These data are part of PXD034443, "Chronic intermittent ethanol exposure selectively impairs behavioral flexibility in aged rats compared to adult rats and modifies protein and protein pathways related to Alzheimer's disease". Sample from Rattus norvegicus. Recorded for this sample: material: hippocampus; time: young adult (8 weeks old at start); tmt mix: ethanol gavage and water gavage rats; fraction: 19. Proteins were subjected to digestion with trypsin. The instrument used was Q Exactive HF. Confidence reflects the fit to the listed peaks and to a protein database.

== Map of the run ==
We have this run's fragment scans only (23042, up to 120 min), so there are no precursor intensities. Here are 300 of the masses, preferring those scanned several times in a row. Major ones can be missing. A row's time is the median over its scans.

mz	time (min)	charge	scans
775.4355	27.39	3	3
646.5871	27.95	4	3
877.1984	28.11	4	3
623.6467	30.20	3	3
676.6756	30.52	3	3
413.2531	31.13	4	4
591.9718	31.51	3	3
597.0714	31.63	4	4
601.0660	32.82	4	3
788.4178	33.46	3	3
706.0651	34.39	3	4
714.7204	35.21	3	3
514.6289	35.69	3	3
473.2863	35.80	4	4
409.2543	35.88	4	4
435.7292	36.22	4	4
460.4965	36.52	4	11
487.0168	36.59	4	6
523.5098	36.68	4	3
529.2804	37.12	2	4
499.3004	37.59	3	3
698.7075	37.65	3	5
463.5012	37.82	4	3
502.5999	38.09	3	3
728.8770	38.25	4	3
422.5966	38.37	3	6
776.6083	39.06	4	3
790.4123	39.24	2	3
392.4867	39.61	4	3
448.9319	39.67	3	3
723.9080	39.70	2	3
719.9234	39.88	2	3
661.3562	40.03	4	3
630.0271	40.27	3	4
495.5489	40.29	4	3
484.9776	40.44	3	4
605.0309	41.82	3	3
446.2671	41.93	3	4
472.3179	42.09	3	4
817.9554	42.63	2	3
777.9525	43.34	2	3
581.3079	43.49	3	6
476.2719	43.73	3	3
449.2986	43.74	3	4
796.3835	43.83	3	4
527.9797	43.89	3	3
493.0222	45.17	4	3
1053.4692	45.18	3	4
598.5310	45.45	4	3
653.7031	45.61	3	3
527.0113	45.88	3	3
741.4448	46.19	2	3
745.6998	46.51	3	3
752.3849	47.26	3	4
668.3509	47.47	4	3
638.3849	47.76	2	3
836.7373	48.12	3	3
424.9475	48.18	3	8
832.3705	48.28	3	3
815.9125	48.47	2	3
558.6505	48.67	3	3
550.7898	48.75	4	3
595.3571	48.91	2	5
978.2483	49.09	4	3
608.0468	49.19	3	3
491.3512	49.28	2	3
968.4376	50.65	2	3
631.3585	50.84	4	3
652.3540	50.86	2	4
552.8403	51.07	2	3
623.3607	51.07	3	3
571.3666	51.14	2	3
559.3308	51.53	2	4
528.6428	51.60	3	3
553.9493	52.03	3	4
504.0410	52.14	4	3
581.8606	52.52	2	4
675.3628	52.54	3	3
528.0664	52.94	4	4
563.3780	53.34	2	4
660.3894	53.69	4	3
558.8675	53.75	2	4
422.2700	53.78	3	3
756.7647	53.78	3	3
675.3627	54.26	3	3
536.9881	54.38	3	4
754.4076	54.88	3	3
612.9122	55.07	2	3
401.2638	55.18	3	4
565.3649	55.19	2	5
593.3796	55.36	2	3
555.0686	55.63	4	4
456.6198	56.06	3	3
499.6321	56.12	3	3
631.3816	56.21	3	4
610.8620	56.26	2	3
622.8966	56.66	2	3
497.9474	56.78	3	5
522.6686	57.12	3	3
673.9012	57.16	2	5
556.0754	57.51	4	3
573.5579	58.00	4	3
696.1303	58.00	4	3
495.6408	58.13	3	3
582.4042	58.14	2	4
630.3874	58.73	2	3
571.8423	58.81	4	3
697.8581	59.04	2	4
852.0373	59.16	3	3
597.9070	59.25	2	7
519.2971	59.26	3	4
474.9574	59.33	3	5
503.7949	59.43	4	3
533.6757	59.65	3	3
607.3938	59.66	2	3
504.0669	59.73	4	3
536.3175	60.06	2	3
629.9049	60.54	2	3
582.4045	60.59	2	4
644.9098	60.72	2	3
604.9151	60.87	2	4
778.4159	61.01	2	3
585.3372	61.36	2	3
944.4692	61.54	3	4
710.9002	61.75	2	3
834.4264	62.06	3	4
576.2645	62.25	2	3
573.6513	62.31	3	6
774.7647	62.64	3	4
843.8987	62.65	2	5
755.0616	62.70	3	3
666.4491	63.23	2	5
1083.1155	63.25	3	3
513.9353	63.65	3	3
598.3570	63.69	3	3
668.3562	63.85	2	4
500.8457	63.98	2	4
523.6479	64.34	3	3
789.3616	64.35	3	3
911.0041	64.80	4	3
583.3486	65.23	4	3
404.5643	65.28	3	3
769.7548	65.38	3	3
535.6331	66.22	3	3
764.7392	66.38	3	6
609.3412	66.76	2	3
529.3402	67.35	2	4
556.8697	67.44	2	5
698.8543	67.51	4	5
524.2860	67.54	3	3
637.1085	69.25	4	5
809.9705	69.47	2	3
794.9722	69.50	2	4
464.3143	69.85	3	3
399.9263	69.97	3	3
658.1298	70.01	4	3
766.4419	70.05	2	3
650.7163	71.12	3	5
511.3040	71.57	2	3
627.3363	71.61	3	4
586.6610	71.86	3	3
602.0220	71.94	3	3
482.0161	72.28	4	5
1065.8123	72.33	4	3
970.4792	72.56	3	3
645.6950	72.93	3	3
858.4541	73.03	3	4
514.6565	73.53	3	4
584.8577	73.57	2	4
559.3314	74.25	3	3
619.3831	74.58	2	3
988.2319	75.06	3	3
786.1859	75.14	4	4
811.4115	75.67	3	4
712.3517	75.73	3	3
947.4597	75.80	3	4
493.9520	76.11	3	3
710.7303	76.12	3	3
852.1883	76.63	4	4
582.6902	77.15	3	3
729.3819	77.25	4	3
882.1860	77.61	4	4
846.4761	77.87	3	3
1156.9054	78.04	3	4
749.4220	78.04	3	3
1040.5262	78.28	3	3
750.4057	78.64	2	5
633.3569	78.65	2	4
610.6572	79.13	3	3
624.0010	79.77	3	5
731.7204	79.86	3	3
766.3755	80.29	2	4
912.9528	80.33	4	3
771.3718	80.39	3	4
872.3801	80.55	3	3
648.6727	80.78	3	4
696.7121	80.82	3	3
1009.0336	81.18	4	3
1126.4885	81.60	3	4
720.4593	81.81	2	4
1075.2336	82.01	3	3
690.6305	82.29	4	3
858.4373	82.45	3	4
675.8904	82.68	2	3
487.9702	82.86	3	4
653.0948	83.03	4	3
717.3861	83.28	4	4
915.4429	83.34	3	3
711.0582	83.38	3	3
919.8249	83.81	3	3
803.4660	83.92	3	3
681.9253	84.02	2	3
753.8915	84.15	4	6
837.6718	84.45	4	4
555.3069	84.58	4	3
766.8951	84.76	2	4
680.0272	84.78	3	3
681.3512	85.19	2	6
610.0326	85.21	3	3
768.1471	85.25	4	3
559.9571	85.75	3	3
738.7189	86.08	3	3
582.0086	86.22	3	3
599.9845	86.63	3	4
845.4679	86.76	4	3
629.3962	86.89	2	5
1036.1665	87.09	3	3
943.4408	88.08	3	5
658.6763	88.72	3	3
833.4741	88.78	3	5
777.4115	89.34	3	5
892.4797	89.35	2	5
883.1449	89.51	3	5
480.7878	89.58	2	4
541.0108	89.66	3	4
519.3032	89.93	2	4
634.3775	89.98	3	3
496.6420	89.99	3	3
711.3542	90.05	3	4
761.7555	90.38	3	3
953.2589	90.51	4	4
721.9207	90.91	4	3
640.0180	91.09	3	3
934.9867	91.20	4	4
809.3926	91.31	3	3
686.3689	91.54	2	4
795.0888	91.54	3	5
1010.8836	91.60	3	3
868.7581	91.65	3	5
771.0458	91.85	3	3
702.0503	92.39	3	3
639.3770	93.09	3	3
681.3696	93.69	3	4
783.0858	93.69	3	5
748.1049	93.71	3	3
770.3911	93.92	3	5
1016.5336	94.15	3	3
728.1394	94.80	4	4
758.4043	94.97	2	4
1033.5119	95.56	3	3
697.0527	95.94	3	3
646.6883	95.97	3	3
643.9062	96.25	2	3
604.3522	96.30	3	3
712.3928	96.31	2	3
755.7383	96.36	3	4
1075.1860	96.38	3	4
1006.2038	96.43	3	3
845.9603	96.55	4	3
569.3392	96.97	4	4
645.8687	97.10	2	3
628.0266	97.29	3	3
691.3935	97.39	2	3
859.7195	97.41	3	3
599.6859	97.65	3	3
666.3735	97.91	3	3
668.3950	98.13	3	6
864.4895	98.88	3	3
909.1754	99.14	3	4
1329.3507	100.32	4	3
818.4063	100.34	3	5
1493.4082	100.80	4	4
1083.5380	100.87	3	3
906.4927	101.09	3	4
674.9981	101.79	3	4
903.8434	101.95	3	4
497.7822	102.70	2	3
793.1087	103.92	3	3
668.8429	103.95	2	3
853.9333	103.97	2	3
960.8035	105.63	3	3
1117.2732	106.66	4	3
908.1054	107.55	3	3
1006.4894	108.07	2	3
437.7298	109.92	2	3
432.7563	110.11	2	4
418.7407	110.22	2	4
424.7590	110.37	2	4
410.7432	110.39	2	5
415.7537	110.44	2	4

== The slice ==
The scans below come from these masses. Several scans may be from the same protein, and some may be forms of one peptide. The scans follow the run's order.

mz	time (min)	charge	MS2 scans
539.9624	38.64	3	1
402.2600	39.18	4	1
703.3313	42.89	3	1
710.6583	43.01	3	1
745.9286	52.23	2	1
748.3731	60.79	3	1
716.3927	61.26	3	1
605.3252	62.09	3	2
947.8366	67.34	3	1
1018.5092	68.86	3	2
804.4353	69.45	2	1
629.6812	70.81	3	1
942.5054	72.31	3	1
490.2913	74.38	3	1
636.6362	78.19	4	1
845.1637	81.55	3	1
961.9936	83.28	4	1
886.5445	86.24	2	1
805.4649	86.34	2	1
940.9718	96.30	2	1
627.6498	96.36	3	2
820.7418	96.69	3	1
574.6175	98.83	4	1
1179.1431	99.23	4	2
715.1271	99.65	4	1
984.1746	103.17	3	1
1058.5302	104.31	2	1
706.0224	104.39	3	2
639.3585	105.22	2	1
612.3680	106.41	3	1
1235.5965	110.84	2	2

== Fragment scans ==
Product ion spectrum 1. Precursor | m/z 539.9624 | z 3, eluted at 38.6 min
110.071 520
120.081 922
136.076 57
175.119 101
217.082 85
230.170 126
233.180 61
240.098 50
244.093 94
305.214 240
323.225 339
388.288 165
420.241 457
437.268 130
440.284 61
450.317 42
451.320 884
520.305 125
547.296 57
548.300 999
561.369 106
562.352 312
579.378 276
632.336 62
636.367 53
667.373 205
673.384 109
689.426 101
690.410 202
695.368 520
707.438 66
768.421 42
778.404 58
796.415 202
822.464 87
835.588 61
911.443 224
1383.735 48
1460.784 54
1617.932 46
Peak assignments:
120.081 → imm(F)
217.082 → int(TD)
244.093 → int(DQ)
305.214 → cleaved tag
420.241 → b1
451.320 → y1
520.305 → a2
548.300 → b2
561.369 → y2-H2O
562.352 → y2-NH3
579.378 → y2
667.373 → a3
689.426 → y3-H2O
690.410 → y3-NH3
695.368 → b3
707.438 → y3
768.421 → a4
778.404 → b4-H2O
796.415 → b4
822.464 → y4
911.443 → b5
Candidate: (tmtpro)-DQFTDQQK(tmtpro)
Confidence: high, 99%
Protein: Unconventional myosin-Ib (Myo1b, Q05096)

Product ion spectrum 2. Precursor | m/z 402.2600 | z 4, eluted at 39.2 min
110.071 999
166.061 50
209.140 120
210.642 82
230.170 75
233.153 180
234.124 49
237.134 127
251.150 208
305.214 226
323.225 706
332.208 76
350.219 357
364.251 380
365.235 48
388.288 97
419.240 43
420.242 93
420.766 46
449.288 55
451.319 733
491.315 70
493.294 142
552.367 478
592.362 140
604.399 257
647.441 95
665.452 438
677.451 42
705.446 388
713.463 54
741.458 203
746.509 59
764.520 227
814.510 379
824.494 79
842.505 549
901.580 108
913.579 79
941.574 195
Peak assignments:
110.071 → imm(H)
209.140 → int(HV-CO)
237.134 → int(HV)
251.150 → int(LH)
305.214 → cleaved tag
350.219 → int(VLH)
449.288 → int(VLHV)
451.319 → y1
493.294 → b2
552.367 → y2
592.362 → b3
647.441 → y3-H2O
665.452 → y3
677.451 → a4
705.446 → b4
746.509 → y4-H2O
764.520 → y4
814.510 → a5
824.494 → b5-H2O
842.505 → b5
901.580 → y5
913.579 → a6
941.574 → b6
Candidate: (tmtpro)-TSVLHVLTK(tmtpro)
Confidence: high, 99%
Protein: Pyruvate dehydrogenase phosphatase regulatory subunit, mitochondrial (Pdpr, A0A8I5ZQQ3)

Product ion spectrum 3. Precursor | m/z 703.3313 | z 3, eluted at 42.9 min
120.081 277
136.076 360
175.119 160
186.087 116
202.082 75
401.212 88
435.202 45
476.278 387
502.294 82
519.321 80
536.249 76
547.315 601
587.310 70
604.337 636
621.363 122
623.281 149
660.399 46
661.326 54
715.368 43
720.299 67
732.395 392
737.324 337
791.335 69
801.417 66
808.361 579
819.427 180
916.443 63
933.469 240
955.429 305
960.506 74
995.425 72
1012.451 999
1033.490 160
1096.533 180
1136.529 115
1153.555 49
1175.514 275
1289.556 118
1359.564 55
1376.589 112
Peak assignments:
120.081 → imm(F)
136.076 → imm(Y)
175.119 → y1
186.087 → int(NA)
202.082 → int(SN)
435.202 → y3
476.278 → b2
519.321 → a3
536.249 → y4
547.315 → b3
587.310 → b4-NH3
604.337 → b4
623.281 → y5
715.368 → b5-NH3
720.299 → y6-NH3
732.395 → b5
737.324 → y6
791.335 → y7-NH3
801.417 → b6-H2O
808.361 → y7
819.427 → b6
916.443 → b7-NH3
933.469 → b7
955.429 → y8
995.425 → y9-NH3
1012.451 → y9
1096.533 → b8
1136.529 → b9-NH3
1153.555 → b9
1175.514 → y10
1289.556 → y11
1359.564 → y12-NH3
1376.589 → y12
Candidate: (tmtpro)-GNAGQSNYGFANSTMER
Confidence: high, 99%
Protein: Fatty acid synthase (Fasn, P12785)

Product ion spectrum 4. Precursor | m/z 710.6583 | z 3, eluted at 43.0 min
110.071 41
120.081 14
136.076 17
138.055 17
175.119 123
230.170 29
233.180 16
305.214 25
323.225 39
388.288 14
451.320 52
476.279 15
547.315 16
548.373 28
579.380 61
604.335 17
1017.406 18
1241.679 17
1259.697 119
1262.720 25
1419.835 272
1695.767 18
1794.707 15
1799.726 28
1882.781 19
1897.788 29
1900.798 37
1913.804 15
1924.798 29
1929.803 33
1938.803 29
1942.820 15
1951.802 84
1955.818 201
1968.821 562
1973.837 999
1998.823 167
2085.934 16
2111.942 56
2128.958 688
Peak assignments:
120.081 → imm(F)
136.076 → imm(Y)
175.119 → y1
305.214 → cleaved tag
476.279 → b2
547.315 → b3
604.335 → b4
1017.406 → y9-NH3
1938.803 → b16-NH3
Candidate: (tmtpro)-GNAGQSNYGFANSTMER with a sodium ion in place of a proton (+21.982 Da) (unlocalised)
Confidence: low, 40%
Protein: Fatty acid synthase (Fasn, P12785), if the peptide is right

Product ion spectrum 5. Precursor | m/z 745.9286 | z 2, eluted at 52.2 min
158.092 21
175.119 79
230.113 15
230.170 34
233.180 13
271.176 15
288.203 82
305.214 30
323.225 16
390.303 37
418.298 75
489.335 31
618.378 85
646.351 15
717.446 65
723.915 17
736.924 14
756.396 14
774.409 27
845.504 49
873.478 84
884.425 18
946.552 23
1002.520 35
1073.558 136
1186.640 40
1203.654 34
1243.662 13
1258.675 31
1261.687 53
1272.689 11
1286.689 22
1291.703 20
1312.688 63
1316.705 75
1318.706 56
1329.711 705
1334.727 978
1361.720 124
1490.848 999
Peak assignments:
158.092 → y1-NH3
175.119 → y1
271.176 → y2-NH3
288.203 → y2
305.214 → cleaved tag
390.303 → a1
418.298 → b1
489.335 → b2
618.378 → b3
646.351 → y5
717.446 → b4
736.924 → parent-H2O^2+
756.396 → y6-H2O
774.409 → y6
845.504 → b5
873.478 → y7
946.552 → b6
1002.520 → y8
1073.558 → y9
1203.654 → b8
1490.848 → parent
Candidate: (tmtpro)-LAEVQTQELR
Confidence: high, 99%
Protein: Diablo IAP-binding mitochondrial protein (Diablol1, D4A7Z5)

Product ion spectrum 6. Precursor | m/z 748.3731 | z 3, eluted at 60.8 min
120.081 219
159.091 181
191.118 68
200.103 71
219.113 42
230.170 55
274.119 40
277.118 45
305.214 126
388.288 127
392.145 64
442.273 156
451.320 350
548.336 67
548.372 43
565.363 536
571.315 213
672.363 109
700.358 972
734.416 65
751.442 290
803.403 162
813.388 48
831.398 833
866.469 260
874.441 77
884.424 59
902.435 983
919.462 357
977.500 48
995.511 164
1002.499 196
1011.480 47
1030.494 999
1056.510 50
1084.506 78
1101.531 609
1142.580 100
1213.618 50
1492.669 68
Peak assignments:
120.081 → imm(F)
159.091 → imm(W)
191.118 → int(AF-CO)
200.103 → int(AQ)
219.113 → int(AF)
277.118 → int(FE)
305.214 → cleaved tag
392.145 → int(FED)
442.273 → b1
451.320 → y1
548.336 → y2-NH3
565.363 → y2
571.315 → b2
672.363 → a3
700.358 → b3
734.416 → y3-NH3
751.442 → y3
803.403 → a4
813.388 → b4-H2O
831.398 → b4
866.469 → y4
874.441 → a5
884.424 → b5-H2O
902.435 → b5
977.500 → y5-H2O
995.511 → y5
1002.499 → a6
1030.494 → b6
1084.506 → b7-NH3
1101.531 → b7
1142.580 → y6
1213.618 → y7
1492.669 → b10
Candidate: (tmtpro)-HEEMAQAFEDWNK(tmtpro)
Confidence: high, 99%
Protein: 6-phosphogluconate dehydrogenase, decarboxylating (Pgd, P85968)

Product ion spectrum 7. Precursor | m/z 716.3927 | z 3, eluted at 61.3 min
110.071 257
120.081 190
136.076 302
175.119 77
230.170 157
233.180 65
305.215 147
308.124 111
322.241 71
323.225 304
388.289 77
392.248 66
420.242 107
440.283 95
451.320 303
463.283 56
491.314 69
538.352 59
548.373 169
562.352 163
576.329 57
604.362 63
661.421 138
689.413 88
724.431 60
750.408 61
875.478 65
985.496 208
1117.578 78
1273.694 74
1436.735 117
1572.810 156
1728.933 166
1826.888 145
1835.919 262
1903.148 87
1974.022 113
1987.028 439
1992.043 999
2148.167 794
Peak assignments:
120.081 → imm(F)
136.076 → imm(Y)
305.215 → cleaved tag
392.248 → a1
420.242 → b1
451.320 → y1
491.314 → a2
548.373 → y2
576.329 → b3
661.421 → a4
689.413 → b4
875.478 → b6
1436.735 → b10
Candidate: (tmtpro)-DVGLADRFEEYPK(tmtpro)
Confidence: high, 99%
Protein: N(6)-adenosine-methyltransferase non-catalytic subunit METTL14 (Mettl14, A6HVI9)

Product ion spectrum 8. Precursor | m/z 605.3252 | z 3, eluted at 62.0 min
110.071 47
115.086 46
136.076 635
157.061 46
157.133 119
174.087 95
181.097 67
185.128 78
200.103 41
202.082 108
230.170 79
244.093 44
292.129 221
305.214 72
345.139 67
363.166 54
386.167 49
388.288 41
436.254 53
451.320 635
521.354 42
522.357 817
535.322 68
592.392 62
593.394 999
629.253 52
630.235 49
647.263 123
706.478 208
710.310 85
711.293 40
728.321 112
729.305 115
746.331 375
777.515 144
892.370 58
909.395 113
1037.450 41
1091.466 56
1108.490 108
Peak assignments:
136.076 → imm(Y)
157.133 → int(AI-CO)
174.087 → a2
185.128 → int(AI)
200.103 → int(QA)
202.082 → b2
244.093 → int(DQ)
292.129 → int(YQ)
305.214 → cleaved tag
345.139 → int(TDQ)
363.166 → int(YQA)
386.167 → b4-H2O
451.320 → y1
522.357 → y2
593.394 → y3
629.253 → b6-H2O
630.235 → b6-NH3
647.263 → b6
706.478 → y4
728.321 → b7-H2O
729.305 → b7-NH3
746.331 → b7
777.515 → y5
892.370 → b8-NH3
909.395 → b8
1037.450 → b9
1091.466 → b10-NH3
1108.490 → b10
Candidate: NSTTDQVYQAIAAK(tmtpro)
Confidence: high, 99%
Protein: Sorting nexin-27 (Snx27, Q8K4V4)

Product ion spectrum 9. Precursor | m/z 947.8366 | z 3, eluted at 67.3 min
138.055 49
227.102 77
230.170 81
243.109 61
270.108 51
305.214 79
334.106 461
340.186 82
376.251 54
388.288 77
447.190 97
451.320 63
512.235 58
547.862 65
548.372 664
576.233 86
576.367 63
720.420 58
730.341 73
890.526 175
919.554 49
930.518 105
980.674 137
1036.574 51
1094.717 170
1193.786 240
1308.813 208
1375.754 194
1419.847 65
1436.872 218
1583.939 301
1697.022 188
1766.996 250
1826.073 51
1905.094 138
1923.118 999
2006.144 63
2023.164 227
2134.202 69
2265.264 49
Peak assignments:
227.102 → int(PE)
243.109 → int(NQ)
270.108 → b3-CH4SO
305.214 → cleaved tag
334.106 → b3
340.186 → int(PEL)
447.190 → b4
451.320 → y1
512.235 → b5-CH4SO
547.862 → y4^2+
548.372 → y2
576.233 → b5
730.341 → int(PELFQD)
980.674 → y3
1094.717 → y4
1193.786 → y5
1308.813 → y6
1419.847 → y7-NH3
1436.872 → y7
1583.939 → y8
1697.022 → y9
1826.073 → y10
1905.094 → y11-H2O
1923.118 → y11
2006.144 → y12-H2O
2134.202 → y13-H2O
Candidate: DAM(ox)LENQTPELFQDVNK(tmtpro)PK(tmtpro)
Confidence: high, 99%
Protein: Fatty acid synthase (Fasn, P12785)

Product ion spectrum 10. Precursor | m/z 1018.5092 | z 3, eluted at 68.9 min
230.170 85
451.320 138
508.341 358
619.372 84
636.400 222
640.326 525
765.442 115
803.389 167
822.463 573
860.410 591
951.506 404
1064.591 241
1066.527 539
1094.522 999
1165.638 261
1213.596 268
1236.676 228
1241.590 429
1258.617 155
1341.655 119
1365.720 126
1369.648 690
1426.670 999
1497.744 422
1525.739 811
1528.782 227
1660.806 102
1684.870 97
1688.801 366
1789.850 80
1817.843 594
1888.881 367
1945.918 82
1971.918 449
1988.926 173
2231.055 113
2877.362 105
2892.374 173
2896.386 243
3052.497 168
Peak assignments:
451.320 → y1
508.341 → y2
619.372 → y3-NH3
636.400 → y3
640.326 → b3
765.442 → y4
803.389 → b4
822.463 → y5
860.410 → b5
951.506 → y6
1064.591 → y7
1066.527 → a7
1094.522 → b7
1165.638 → y8
1213.596 → a8
1236.676 → y9
1241.590 → b8
1341.655 → a9
1365.720 → y10
1369.648 → b9
1426.670 → b10
1497.744 → a11
1525.739 → b11
1528.782 → y11
1660.806 → a12
1684.870 → y13
1688.801 → b12
1789.850 → a13
1817.843 → b13
1888.881 → b14
1971.918 → b15-H2O
Candidate: (tmtpro)-GYDYGPHFQGVYEATLEGEQGK(tmtpro)
Confidence: high, 99%
Protein: Fatty acid synthase (Fasn, P12785)

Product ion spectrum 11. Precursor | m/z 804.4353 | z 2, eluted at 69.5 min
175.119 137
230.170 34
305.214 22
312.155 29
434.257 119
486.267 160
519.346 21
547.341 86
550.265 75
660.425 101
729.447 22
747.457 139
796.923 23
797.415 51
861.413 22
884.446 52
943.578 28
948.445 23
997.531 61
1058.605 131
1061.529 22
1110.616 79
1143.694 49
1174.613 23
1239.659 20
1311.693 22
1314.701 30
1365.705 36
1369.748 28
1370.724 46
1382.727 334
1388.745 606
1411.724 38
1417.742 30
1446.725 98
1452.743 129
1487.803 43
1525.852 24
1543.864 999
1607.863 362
Peak assignments:
175.119 → y1
305.214 → cleaved tag
312.155 → int(PVD)
434.257 → b1
486.267 → y4-CH4SO
519.346 → a2
547.341 → b2
550.265 → y4
660.425 → b3
729.447 → b4-H2O
747.457 → b4
797.415 → y7-CH4SO
861.413 → y7
884.446 → y8-CH4SO
943.578 → b6
948.445 → y8
997.531 → y9-CH4SO
1058.605 → b7
1061.529 → y9
1110.616 → y10-CH4SO
1174.613 → y10
1369.748 → b10-CH4SO
1607.863 → parent
Candidate: (tmtpro)-EILSPVDIM(ox)DR
Confidence: high, 99%
Protein: Phospholipid phosphatase 3 (Plpp3, P97544)

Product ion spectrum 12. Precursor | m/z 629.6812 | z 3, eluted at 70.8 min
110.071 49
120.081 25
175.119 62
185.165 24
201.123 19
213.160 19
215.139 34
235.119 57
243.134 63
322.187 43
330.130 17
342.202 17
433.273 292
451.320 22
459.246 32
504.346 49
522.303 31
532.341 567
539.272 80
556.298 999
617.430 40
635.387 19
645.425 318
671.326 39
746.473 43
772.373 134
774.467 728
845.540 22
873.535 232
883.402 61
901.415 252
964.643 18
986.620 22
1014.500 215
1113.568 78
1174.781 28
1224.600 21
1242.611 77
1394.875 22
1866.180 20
Peak assignments:
110.071 → imm(H)
120.081 → imm(F)
175.119 → y1
185.165 → int(VI-CO)
213.160 → int(VI)
215.139 → int(IE-CO)
235.119 → int(PH)
243.134 → int(IE)
322.187 → y2
342.202 → int(VIE)
433.273 → b1
459.246 → y3
504.346 → a2
532.341 → b2
539.272 → y4-NH3
556.298 → y4
617.430 → a3
645.425 → b3
671.326 → y5
746.473 → a4
772.373 → y6
774.467 → b4
845.540 → a5
873.535 → b5
883.402 → y7-H2O
901.415 → y7
986.620 → b6
1014.500 → y8
1113.568 → y9
1224.600 → y10-H2O
1242.611 → y10
Candidate: (tmtpro)-QVIEVLETDPHFR
Confidence: high, 99%
Protein: Nucleobindin-2 (Nucb2, Q9JI85)

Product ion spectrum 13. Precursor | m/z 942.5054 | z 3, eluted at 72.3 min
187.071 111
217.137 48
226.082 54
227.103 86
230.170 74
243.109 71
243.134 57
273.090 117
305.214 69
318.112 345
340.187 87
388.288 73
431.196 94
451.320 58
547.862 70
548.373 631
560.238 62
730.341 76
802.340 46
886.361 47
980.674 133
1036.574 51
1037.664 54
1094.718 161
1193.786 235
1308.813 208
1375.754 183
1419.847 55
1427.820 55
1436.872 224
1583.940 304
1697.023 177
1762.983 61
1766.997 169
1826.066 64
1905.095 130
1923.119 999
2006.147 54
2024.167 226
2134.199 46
Relative to scan 9, this peptide measures about 15.99 Da lighter. Recurring here: scan 9's y4^2+, y5, y6, y7, y8, y9, y10 and y11. Moved by the same mass: that scan's b3 to 318.112, b4 to 431.196, b5 to 560.238.
Peak assignments:
187.071 → b2
227.103 → int(PE)
243.109 → int(NQ)
243.134 → int(LE)
305.214 → cleaved tag
318.112 → b3
340.187 → int(PEL)
431.196 → b4
451.320 → y1
547.862 → y4^2+
548.373 → y2
560.238 → b5
730.341 → int(PELFQD)
802.340 → b7
886.361 → b8-NH3
980.674 → y3
1094.718 → y4
1193.786 → y5
1308.813 → y6
1419.847 → y7-NH3
1436.872 → y7
1583.940 → y8
1697.023 → y9
1826.066 → y10
1905.095 → y11-H2O
1923.119 → y11
2006.147 → y12-H2O
2024.167 → y12
2134.199 → y13-H2O
Candidate: DAMLENQTPELFQDVNK(tmtpro)PK(tmtpro)
Confidence: high, 99%
Protein: Fatty acid synthase (Fasn, P12785)

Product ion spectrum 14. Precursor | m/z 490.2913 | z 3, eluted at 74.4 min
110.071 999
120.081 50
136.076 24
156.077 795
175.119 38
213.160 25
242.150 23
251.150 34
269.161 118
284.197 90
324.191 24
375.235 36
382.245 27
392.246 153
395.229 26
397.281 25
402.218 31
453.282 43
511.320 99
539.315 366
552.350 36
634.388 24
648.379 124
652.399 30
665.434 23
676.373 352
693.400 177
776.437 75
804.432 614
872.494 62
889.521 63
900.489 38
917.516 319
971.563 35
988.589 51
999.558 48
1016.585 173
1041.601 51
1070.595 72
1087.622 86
Peak assignments:
110.071 → imm(H)
120.081 → imm(F)
156.077 → y1
213.160 → int(LV)
242.150 → int(QL)
251.150 → y2-H2O
269.161 → y2
284.197 → int(LVA)
382.245 → y3
392.246 → b1
397.281 → int(LVAL)
453.282 → y4
511.320 → a2
539.315 → b2
552.350 → y5
648.379 → a3
665.434 → y6
676.373 → b3
776.437 → a4
804.432 → b4
889.521 → a5
900.489 → b5-NH3
917.516 → b5
988.589 → a6
999.558 → b6-NH3
1016.585 → b6
1070.595 → b7-NH3
1087.622 → b7
Candidate: (tmtpro)-SFHQLVALLH
Confidence: high, 99%
Protein: Protein tweety homolog 1 (Ttyh1, P0C5X8)

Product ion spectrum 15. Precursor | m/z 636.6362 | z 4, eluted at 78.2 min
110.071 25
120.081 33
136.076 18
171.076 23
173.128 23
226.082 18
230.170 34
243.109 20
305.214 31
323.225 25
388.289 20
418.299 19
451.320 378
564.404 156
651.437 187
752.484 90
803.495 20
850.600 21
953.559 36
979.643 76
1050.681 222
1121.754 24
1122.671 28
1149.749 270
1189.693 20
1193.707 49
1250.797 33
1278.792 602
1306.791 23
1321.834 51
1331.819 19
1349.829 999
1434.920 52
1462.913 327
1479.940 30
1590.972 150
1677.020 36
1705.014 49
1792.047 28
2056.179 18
Peak assignments:
243.109 → int(QN)
305.214 → cleaved tag
418.299 → b1
451.320 → y1
564.404 → y2
651.437 → y3
752.484 → y4
850.600 → b2
953.559 → y6
979.643 → b3
1050.681 → b4
1121.754 → a5
1149.749 → b5
1250.797 → a6
1278.792 → b6
1321.834 → a7
1331.819 → b7-H2O
1349.829 → b7
1434.920 → a8
1462.913 → b8
1590.972 → b9
1677.020 → a10
1705.014 → b10
1792.047 → b11
Candidate: (tmtpro)-LK(tmtpro)EAVEAIQNSTSIK(tmtpro)
Confidence: high, 99%
Protein: a variant or close relative of Cullin-4A (Cul4a, B2RYJ3)

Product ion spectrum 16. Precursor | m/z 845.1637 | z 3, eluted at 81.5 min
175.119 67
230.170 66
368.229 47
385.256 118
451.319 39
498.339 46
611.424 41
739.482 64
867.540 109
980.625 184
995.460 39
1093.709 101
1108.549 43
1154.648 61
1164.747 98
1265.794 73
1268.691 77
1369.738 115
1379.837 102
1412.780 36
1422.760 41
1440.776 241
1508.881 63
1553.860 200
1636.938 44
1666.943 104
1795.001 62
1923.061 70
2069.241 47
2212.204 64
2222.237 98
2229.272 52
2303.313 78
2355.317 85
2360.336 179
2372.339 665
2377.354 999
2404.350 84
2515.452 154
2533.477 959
Peak assignments:
175.119 → y1
368.229 → y3-NH3
385.256 → y3
498.339 → y4
611.424 → y5
739.482 → y6
867.540 → y7
980.625 → y8
1093.709 → y9
1154.648 → b4
1164.747 → y10
1265.794 → y11
1268.691 → b5
1369.738 → b6
1379.837 → y12
1412.780 → a7
1422.760 → b7-H2O
1440.776 → b7
1508.881 → y13
1553.860 → b8
1636.938 → y14
1666.943 → b9
1795.001 → b10
1923.061 → b11
2069.241 → y15
2229.272 → b14-NH3
2533.477 → parent
Candidate: (tmtpro)-C(cam)K(tmtpro)QENTAILQQLLPLR
Confidence: high, 99%
Protein: Neurolysin, mitochondrial (Nln, P42676)

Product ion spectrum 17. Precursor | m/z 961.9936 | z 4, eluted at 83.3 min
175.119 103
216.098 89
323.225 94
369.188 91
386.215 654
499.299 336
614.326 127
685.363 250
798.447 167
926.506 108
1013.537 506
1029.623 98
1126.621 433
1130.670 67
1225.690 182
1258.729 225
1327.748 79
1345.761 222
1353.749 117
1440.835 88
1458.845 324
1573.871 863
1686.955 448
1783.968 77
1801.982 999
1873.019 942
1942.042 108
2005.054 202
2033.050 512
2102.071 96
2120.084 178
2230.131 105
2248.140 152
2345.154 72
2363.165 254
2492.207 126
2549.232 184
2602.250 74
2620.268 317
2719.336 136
Peak assignments:
175.119 → y1
216.098 → int(QS)
369.188 → y3-NH3
386.215 → y3
499.299 → y4
614.326 → y5
685.363 → y6
798.447 → y7
926.506 → y8
1013.537 → y9
1029.623 → b3
1126.621 → y10
1130.670 → b4
1225.690 → y11
1258.729 → b5
1327.748 → b6-H2O
1345.761 → b6
1353.749 → y13
1440.835 → b7-H2O
1458.845 → b7
1573.871 → b8
1686.955 → b9
1783.968 → b10-H2O
1801.982 → b10
1873.019 → b11
2005.054 → a12
2033.050 → b12
2102.071 → b13-H2O
2120.084 → b13
2230.131 → b14-H2O
2248.140 → b14
2345.154 → b15-H2O
2363.165 → b15
2492.207 → b16
2549.232 → b17
2602.250 → b18-H2O
2620.268 → b18
2719.336 → b19
Candidate: (tmtpro)-K(tmtpro)YETQSLDLDAC(cam)SQDEGAVISQIADIPNR
Confidence: high, 99%
Protein: Transforming, acidic coiled-coil containing protein 1 (Tacc1, A0ABK0LGK2)

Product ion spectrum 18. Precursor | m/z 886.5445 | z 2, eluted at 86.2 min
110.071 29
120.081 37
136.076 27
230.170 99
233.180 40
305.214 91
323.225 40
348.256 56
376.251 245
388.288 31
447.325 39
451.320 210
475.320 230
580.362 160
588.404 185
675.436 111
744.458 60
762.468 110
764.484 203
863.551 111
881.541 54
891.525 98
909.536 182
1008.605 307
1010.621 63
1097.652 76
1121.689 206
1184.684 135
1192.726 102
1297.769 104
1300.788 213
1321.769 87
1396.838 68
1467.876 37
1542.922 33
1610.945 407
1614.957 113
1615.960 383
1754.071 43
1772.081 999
Peak assignments:
120.081 → imm(F)
305.214 → cleaved tag
348.256 → a1
376.251 → b1
447.325 → a2
451.320 → y1
475.320 → b2
580.362 → y2
588.404 → b3
675.436 → b4
744.458 → b5-H2O
762.468 → b5
764.484 → y4
863.551 → y5
881.541 → a6
891.525 → b6-H2O
909.536 → b6
1008.605 → b7
1010.621 → y6
1097.652 → y7
1121.689 → b8
1184.684 → y8
1192.726 → b9
1297.769 → y9
1321.769 → b10
1396.838 → y10
1772.081 → parent
Candidate: (tmtpro)-AVLSSFVLAEK(tmtpro)
Confidence: high, 99%
Protein: Fatty acid synthase (Fasn, P12785)

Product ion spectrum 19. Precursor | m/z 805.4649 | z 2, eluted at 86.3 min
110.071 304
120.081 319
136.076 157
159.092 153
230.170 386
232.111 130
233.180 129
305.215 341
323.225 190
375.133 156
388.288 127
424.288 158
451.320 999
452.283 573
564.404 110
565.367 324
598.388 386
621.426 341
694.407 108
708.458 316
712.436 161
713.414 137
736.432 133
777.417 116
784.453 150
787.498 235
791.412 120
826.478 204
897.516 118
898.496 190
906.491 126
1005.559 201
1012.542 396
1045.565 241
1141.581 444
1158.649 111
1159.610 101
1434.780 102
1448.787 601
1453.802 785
Peak assignments:
120.081 → imm(F)
305.215 → cleaved tag
424.288 → a1
451.320 → y1
452.283 → b1
565.367 → b2
598.388 → y2
712.436 → b3
713.414 → y3
784.453 → y4
826.478 → b4
897.516 → b5
898.496 → y5
1012.542 → b6
1045.565 → y6
1158.649 → y7
1159.610 → b7
Candidate: (tmtpro)-FIFNADFK(tmtpro)
Confidence: high, 99%
Protein: Cullin-4A (Cul4a, B2RYJ3)

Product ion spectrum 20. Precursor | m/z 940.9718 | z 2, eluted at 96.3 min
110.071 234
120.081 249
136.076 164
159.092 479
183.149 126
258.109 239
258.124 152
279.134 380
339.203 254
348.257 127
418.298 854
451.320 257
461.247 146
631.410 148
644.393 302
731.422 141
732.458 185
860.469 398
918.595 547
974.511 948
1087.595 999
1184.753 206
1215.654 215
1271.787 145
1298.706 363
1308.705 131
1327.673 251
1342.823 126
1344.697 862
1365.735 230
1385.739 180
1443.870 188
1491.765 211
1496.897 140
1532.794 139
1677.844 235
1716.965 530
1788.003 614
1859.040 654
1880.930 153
Peak assignments:
120.081 → imm(F)
159.092 → imm(W)
258.109 → int(QE)
258.124 → int(WA)
418.298 → b1
644.393 → b3
731.422 → b4
860.469 → b5
974.511 → b6
1087.595 → b7
1215.654 → b8
1327.673 → b9-NH3
1344.697 → b9
1491.765 → b10
1677.844 → b11
1880.930 → parent
Candidate: (tmtpro)-LPESENLQEFWAN
Confidence: high, 99%
Protein: Fatty acid synthase (Fasn, P12785)

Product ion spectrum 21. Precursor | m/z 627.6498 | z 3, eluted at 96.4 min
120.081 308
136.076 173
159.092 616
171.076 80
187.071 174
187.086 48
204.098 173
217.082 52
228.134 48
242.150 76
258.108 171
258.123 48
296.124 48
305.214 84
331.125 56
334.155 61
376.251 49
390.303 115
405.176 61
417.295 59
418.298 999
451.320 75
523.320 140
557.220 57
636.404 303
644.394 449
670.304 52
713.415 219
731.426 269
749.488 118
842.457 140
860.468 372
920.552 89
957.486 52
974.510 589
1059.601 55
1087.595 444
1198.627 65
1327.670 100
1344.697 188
The same neutral mass as scan 20, at another charge and at about the same time. Recurring here: scan 20's b1, b3, b4, b5, b6, b7 and b9.
Peak assignments:
120.081 → imm(F)
159.092 → imm(W)
187.071 → y2-NH3
204.098 → y2
217.082 → int(ES)
228.134 → int(NL)
242.150 → int(LQ)
258.108 → int(QE)
258.123 → int(WA)
305.214 → cleaved tag
331.125 → int(SEN)
334.155 → int(FW)
390.303 → a1
405.176 → int(QEF)
418.298 → b1
557.220 → int(PESEN)
644.394 → b3
670.304 → int(PESENL)
713.415 → b4-H2O
731.426 → b4
842.457 → b5-H2O
860.468 → b5
957.486 → b6-NH3
974.510 → b6
1059.601 → a7
1087.595 → b7
1198.627 → b8-NH3
1327.670 → b9-NH3
1344.697 → b9
Candidate: (tmtpro)-LPESENLQEFWAN
Confidence: high, 99%
Protein: Fatty acid synthase (Fasn, P12785)

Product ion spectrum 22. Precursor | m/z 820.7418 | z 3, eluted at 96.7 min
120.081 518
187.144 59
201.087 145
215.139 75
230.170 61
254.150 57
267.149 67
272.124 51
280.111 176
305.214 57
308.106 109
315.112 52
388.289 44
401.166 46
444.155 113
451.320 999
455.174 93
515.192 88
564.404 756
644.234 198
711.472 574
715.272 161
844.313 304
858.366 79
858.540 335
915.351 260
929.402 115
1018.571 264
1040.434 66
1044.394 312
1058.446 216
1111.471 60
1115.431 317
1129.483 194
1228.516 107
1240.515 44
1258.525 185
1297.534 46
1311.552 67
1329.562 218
Peak assignments:
120.081 → imm(F)
187.144 → a2
201.087 → int(EA)
215.139 → b2
272.124 → int(AEA)
280.111 → int(C(cam)F-CO)
305.214 → cleaved tag
308.106 → int(C(cam)F)
315.112 → int(PGC(cam))
401.166 → int(EAEA)
444.155 → int(PGC(cam)E)
451.320 → y1
455.174 → int(C(cam)FF)
515.192 → int(PGC(cam)EA)
564.404 → y2
644.234 → int(PGC(cam)EAE)
711.472 → y3
858.366 → b8
858.540 → y4
929.402 → b9
1018.571 → y5
1040.434 → b10-H2O
1058.446 → b10
1111.471 → b11-H2O
1129.483 → b11
1240.515 → b12-H2O
1258.525 → b12
1311.552 → b13-H2O
1329.562 → b13
Candidate: LTPGC(cam)EAEAEAEAIC(cam)FFIK(tmtpro)
Confidence: high, 99%
Protein: Fatty acid synthase (Fasn, P12785)

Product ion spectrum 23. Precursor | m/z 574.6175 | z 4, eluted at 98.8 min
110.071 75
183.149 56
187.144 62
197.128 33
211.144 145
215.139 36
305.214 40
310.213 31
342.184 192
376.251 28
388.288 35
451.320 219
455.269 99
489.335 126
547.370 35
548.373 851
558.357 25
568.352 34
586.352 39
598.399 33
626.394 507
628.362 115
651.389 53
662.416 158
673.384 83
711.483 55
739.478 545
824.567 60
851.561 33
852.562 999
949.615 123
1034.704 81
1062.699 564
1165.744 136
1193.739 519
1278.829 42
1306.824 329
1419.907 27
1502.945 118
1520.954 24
Peak assignments:
110.071 → imm(H)
183.149 → int(IP-CO)
187.144 → int(LT-CO)
197.128 → int(LT-H2O)
211.144 → int(IP)
215.139 → int(LT)
305.214 → cleaved tag
342.184 → int(PLM)
376.251 → b1
451.320 → y1
455.269 → int(IPLM)
489.335 → b2
548.373 → y2
568.352 → int(PLMLL)
598.399 → a3
626.394 → b3
662.416 → y3
711.483 → a4
739.478 → b4
824.567 → a5
852.562 → b5
949.615 → b6
1034.704 → a7
1062.699 → b7
1165.744 → a8
1193.739 → b8
1278.829 → a9
1306.824 → b9
1419.907 → b10
1502.945 → b11-H2O
1520.954 → b11
Candidate: (tmtpro)-ALHIIPLMLLTINPK(tmtpro)
Confidence: high, 99%
Protein: NADH-ubiquinone oxidoreductase chain 4 (Mt-nd4, P05508)

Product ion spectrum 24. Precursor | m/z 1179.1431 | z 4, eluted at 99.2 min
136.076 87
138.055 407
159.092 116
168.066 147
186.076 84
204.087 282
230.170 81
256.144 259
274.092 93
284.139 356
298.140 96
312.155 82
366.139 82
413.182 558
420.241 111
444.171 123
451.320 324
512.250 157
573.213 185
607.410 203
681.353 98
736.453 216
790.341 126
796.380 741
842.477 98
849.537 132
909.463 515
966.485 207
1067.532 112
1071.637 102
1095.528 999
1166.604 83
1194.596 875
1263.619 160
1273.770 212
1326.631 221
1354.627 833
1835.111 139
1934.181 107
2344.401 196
Peak assignments:
451.320 → y1
607.410 → y3
736.453 → y4
842.477 → b8
849.537 → y5
1273.770 → y9
1835.111 → y11
1934.181 → y12
2344.401 → y16
Candidate: SFQGPVLIGSSQGGVNIEDVAAENPEAIVK(tmtpro)EPVDIIEGVK(tmtpro)
Confidence: low, 60%
Protein: Succinate--CoA ligase [ADP-forming] subunit beta, mitochondrial (Sucla2, A0A8I6A1U8), if the peptide is right

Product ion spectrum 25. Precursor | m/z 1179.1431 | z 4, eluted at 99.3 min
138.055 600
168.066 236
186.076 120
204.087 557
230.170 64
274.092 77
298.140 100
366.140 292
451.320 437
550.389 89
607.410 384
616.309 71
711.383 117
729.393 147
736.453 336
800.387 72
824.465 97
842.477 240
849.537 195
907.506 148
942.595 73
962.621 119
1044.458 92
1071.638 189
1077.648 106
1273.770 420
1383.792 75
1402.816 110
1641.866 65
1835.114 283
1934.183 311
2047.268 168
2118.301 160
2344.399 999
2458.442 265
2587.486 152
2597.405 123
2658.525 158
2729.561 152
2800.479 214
Peak assignments:
298.140 → int(PEA)
451.320 → y1
550.389 → y2
607.410 → y3
616.309 → b6
711.383 → b7-H2O
729.393 → b7
736.453 → y4
824.465 → b8-H2O
842.477 → b8
849.537 → y5
942.595 → int(PEAIVK(tmtpro))
962.621 → y6
1077.648 → y7
1273.770 → y9
1402.816 → y10
1641.866 → b17
1835.114 → y11
1934.183 → y12
2047.268 → y13
2118.301 → y14
2344.399 → y16
2458.442 → y17
2587.486 → y18
2658.525 → y19
2729.561 → y20
Candidate: SFQGPVLIGSSQGGVNIEDVAAENPEAIVK(tmtpro)EPVDIIEGVK(tmtpro)
Confidence: high, 99%
Protein: Succinate--CoA ligase [ADP-forming] subunit beta, mitochondrial (Sucla2, A0A8I6A1U8)

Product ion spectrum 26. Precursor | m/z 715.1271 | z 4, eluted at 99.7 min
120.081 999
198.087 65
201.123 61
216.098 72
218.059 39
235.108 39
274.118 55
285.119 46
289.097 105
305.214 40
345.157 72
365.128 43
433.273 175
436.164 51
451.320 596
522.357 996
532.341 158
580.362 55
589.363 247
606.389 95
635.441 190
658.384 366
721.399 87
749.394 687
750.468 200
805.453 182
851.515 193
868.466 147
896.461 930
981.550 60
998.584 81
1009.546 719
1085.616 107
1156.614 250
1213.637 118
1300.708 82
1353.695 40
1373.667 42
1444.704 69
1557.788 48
Peak assignments:
120.081 → imm(F)
198.087 → int(SQ-H2O)
201.123 → int(IS)
216.098 → int(SQ)
218.059 → int(GC(cam))
235.108 → int(SF)
289.097 → int(GC(cam)A)
305.214 → cleaved tag
345.157 → int(C(cam)AI)
365.128 → int(GC(cam)F)
433.273 → b1
436.164 → int(FGC(cam)A)
451.320 → y1
522.357 → y2
532.341 → b2
589.363 → b3
635.441 → y3
721.399 → a4
749.394 → b4
750.468 → y4
851.515 → y5
868.466 → a5
896.461 → b5
981.550 → y6-NH3
998.584 → y6
1009.546 → b6
1085.616 → y7
1156.614 → b7
1213.637 → b8
1300.708 → y9
1373.667 → b9
1444.704 → b10
1557.788 → b11
Candidate: (tmtpro)-QVGC(cam)FLFGC(cam)AISQSFTDIAK(tmtpro)
Confidence: high, 99%
Protein: Phospholipid phosphatase 3 (Plpp3, P97544)

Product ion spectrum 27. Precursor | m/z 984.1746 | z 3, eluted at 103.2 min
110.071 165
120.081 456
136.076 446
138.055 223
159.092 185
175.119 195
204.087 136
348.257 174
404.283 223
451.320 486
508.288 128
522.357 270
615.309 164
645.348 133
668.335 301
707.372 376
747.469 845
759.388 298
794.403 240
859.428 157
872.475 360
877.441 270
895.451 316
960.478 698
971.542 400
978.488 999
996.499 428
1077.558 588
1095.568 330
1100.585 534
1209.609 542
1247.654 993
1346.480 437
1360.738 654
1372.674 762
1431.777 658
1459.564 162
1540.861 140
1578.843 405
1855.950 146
Peak assignments:
110.071 → imm(H)
120.081 → imm(F)
136.076 → imm(Y)
175.119 → y1
404.283 → b1
508.288 → y4
645.348 → y5
707.372 → b4
759.388 → y6
794.403 → b5
872.475 → y7
877.441 → b6-H2O
895.451 → b6
971.542 → y8
996.499 → b7
1077.558 → b8-H2O
1095.568 → b8
1100.585 → y9
1209.609 → b9
1247.654 → y10
1360.738 → y11
1372.674 → b10
1431.777 → y12
1578.843 → y13
1855.950 → y15
Candidate: (tmtpro)-VGMDSTTVNYFALFEVINHSFVR
Confidence: high, 99%
Protein: Sorting nexin-27 (Snx27, Q8K4V4)

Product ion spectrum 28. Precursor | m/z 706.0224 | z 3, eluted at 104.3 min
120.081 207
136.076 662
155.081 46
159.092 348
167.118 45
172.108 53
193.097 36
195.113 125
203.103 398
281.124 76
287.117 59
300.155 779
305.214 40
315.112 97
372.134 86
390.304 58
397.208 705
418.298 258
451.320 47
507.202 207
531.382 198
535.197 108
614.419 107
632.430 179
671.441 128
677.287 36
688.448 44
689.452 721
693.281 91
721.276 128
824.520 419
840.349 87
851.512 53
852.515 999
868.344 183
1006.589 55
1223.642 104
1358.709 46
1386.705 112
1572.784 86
Peak assignments:
120.081 → imm(F)
136.076 → imm(Y)
155.081 → int(PG)
159.092 → imm(W)
167.118 → int(PP-CO)
195.113 → int(PP)
203.103 → y2
300.155 → y3
305.214 → cleaved tag
315.112 → int(PGC(cam))
372.134 → int(PGC(cam)G)
390.304 → a1
397.208 → y4
418.298 → b1
531.382 → b2
535.197 → int(PGC(cam)GY)
614.419 → b3-H2O
632.430 → b3
671.441 → b4-H2O
689.452 → b4
721.276 → int(PGC(cam)GYW)
824.520 → a5
852.515 → b5
1006.589 → b7
1223.642 → b9
1358.709 → a10
1386.705 → b10
1572.784 → b11
Candidate: (tmtpro)-LLTGYPGC(cam)GYWFPPPS
Confidence: high, 99%
Protein: Arylsulfatase B (Arsb, P50430)

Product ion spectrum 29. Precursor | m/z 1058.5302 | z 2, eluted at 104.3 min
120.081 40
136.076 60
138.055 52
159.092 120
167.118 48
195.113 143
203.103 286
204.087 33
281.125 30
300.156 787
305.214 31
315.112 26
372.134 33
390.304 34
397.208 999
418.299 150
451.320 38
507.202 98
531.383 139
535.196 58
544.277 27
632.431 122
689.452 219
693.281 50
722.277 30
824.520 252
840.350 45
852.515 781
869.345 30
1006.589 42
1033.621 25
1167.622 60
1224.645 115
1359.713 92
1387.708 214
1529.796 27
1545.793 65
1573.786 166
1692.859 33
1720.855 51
The same neutral mass as scan 28, at another charge and at about the same time. Recurring here: that scan's b2, b3, b4, b5, b7, y2, y3 and y4.
Peak assignments:
120.081 → imm(F)
136.076 → imm(Y)
159.092 → imm(W)
167.118 → int(PP-CO)
195.113 → int(PP)
203.103 → y2
300.156 → y3
305.214 → cleaved tag
315.112 → int(PGC(cam))
372.134 → int(PGC(cam)G)
390.304 → a1
397.208 → y4
418.299 → b1
531.383 → b2
535.196 → int(PGC(cam)GY)
544.277 → y5
632.431 → b3
689.452 → b4
824.520 → a5
852.515 → b5
1006.589 → b7
Candidate: (tmtpro)-LLTGYPGC(cam)GYWFPPPS
Confidence: high, 99%
Protein: Arylsulfatase B (Arsb, P50430)

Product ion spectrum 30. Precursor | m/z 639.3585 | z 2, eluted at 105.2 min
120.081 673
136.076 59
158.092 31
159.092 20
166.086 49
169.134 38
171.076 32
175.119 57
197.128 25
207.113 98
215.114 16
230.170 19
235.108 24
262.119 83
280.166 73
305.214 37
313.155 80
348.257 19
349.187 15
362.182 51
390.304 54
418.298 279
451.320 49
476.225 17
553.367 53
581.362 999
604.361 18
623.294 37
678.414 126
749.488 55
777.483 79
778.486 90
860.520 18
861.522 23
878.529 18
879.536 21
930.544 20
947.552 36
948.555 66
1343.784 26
Peak assignments:
120.081 → imm(F)
136.076 → imm(Y)
166.086 → y1
169.134 → int(PV-CO)
197.128 → int(PV)
207.113 → int(SF-CO)
235.108 → int(SF)
305.214 → cleaved tag
313.155 → y2
390.304 → a1
418.298 → b1
553.367 → a2
581.362 → b2
678.414 → b3
749.488 → a4
777.483 → b4
860.520 → b5-H2O
878.529 → b5
947.552 → b6-H2O
Candidate: (tmtpro)-LYPVTSFF
Confidence: high, 99%
Protein: Pyruvate dehydrogenase phosphatase regulatory subunit, mitochondrial (Pdpr, A0A8I5ZQQ3)

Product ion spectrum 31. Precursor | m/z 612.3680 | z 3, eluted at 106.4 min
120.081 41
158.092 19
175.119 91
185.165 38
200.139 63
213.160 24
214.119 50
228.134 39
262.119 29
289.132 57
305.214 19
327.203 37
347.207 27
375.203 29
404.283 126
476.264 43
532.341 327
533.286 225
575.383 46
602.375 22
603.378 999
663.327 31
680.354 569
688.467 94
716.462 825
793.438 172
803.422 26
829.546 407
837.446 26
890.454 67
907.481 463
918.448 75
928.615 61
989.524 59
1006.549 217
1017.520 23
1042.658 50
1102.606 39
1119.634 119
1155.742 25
Peak assignments:
120.081 → imm(F)
158.092 → y1-NH3
175.119 → y1
185.165 → int(LV-CO)
200.139 → int(NI-CO)
213.160 → int(LV)
214.119 → int(VN)
228.134 → int(NI)
262.119 → int(FGG)
289.132 → y2-NH3
305.214 → cleaved tag
327.203 → int(LVN)
375.203 → int(NIF)
404.283 → b1
476.264 → y4
532.341 → b2
533.286 → y5
575.383 → a3
603.378 → b3
663.327 → y6-NH3
680.354 → y6
688.467 → a4
716.462 → b4
793.438 → y7
829.546 → b5
890.454 → y8-NH3
907.481 → y8
928.615 → b6
989.524 → y9-NH3
1006.549 → y9
1042.658 → b7
1102.606 → y10-NH3
1119.634 → y10
1155.742 → b8
Candidate: (tmtpro)-VQAILVNIFGGIMR
Confidence: high, 99%
Protein: Succinate--CoA ligase [ADP-forming] subunit beta, mitochondrial (Sucla2, A0A8I6A1U8)

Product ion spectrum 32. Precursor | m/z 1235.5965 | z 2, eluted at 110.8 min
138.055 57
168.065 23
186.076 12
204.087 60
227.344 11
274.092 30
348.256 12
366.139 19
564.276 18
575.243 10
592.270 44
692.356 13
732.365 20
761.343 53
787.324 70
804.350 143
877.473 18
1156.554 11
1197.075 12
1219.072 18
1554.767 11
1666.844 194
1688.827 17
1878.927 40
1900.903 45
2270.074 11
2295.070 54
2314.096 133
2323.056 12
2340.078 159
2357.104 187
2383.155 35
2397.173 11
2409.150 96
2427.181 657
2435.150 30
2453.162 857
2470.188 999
Peak assignments: -
Candidate: unassigned

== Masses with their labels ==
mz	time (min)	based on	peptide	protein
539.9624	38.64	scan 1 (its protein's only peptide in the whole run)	(tmtpro)-DQFTDQQK(tmtpro)	Myo1b (rests on one peptide)
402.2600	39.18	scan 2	(tmtpro)-TSVLHVLTK(tmtpro)	Pdpr
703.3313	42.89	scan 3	(tmtpro)-GNAGQSNYGFANSTMER	Fasn
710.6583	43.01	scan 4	(tmtpro)-GNAGQSNYGFANSTMER, carrying a sodium ion in place of a proton (+21.982 Da) at an undetermined site (only a guess)	Fasn, if the peptide is right
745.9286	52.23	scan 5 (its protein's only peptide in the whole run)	(tmtpro)-LAEVQTQELR	Diablol1 (rests on one peptide)
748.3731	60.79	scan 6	(tmtpro)-HEEMAQAFEDWNK(tmtpro)	Pgd
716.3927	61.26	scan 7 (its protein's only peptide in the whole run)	(tmtpro)-DVGLADRFEEYPK(tmtpro)	Mettl14 (rests on one peptide)
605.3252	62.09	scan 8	NSTTDQVYQAIAAK(tmtpro)	Snx27
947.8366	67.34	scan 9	DAM(ox)LENQTPELFQDVNK(tmtpro)PK(tmtpro)	Fasn
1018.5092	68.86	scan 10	(tmtpro)-GYDYGPHFQGVYEATLEGEQGK(tmtpro)	Fasn
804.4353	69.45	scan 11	(tmtpro)-EILSPVDIM(ox)DR	Plpp3
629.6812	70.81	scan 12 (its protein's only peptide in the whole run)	(tmtpro)-QVIEVLETDPHFR	Nucb2 (rests on one peptide)
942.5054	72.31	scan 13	DAMLENQTPELFQDVNK(tmtpro)PK(tmtpro)	Fasn
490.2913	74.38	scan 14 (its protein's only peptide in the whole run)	(tmtpro)-SFHQLVALLH	Ttyh1 (rests on one peptide)
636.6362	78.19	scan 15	(tmtpro)-LK(tmtpro)EAVEAIQNSTSIK(tmtpro)	a variant or close relative of Cul4a
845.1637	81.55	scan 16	(tmtpro)-C(cam)K(tmtpro)QENTAILQQLLPLR	Nln
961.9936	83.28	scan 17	(tmtpro)-K(tmtpro)YETQSLDLDAC(cam)SQDEGAVISQIADIPNR	Tacc1
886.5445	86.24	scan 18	(tmtpro)-AVLSSFVLAEK(tmtpro)	Fasn
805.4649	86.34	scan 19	(tmtpro)-FIFNADFK(tmtpro)	Cul4a
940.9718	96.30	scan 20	(tmtpro)-LPESENLQEFWAN	Fasn
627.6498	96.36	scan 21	(tmtpro)-LPESENLQEFWAN	Fasn
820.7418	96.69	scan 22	LTPGC(cam)EAEAEAEAIC(cam)FFIK(tmtpro)	Fasn
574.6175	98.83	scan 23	(tmtpro)-ALHIIPLMLLTINPK(tmtpro)	Mt-nd4
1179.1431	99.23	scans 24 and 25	SFQGPVLIGSSQGGVNIEDVAAENPEAIVK(tmtpro)EPVDIIEGVK(tmtpro)	Sucla2
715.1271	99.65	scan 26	(tmtpro)-QVGC(cam)FLFGC(cam)AISQSFTDIAK(tmtpro)	Plpp3
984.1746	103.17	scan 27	(tmtpro)-VGMDSTTVNYFALFEVINHSFVR	Snx27
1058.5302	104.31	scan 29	(tmtpro)-LLTGYPGC(cam)GYWFPPPS	Arsb
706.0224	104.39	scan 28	(tmtpro)-LLTGYPGC(cam)GYWFPPPS	Arsb
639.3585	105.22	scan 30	(tmtpro)-LYPVTSFF	Pdpr
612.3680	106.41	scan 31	(tmtpro)-VQAILVNIFGGIMR	Sucla2
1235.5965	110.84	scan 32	no label	-

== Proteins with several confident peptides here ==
- Scans 2 and 30: 2 peptides of Pyruvate dehydrogenase phosphatase regulatory subunit, mitochondrial (Pdpr, A0A8I5ZQQ3). These scans cover residues 259-267 and 904-911 of its 928 residues.
- Scans 3, 9, 10, 13, 18, 20, 21 and 22: 6 peptides of Fatty acid synthase (Fasn, P12785). These scans cover residues 13-25, 999-1020, 1971-1989, 2021-2037, 2098-2108 and 2349-2367 of its 2505 residues. Scan 4 may belong here too.
- Scans 8 and 27: 2 peptides of Sorting nexin-27 (Snx27, Q8K4V4). These scans cover residues 292-328 of its 539 residues.
- Scans 11 and 26: 2 peptides of Phospholipid phosphatase 3 (Plpp3, P97544). These scans cover residues 130-149 and 295-305 of its 312 residues.
- Scans 15 and 19: 2 peptides of Cullin-4A (Cul4a, B2RYJ3) or of its close relatives.
- Scans 25 and 31: 2 peptides of Succinate--CoA ligase [ADP-forming] subunit beta, mitochondrial (Sucla2, A0A8I6A1U8). These scans cover residues 178-217 and 358-371 of its 451 residues. Scan 24 may belong here too.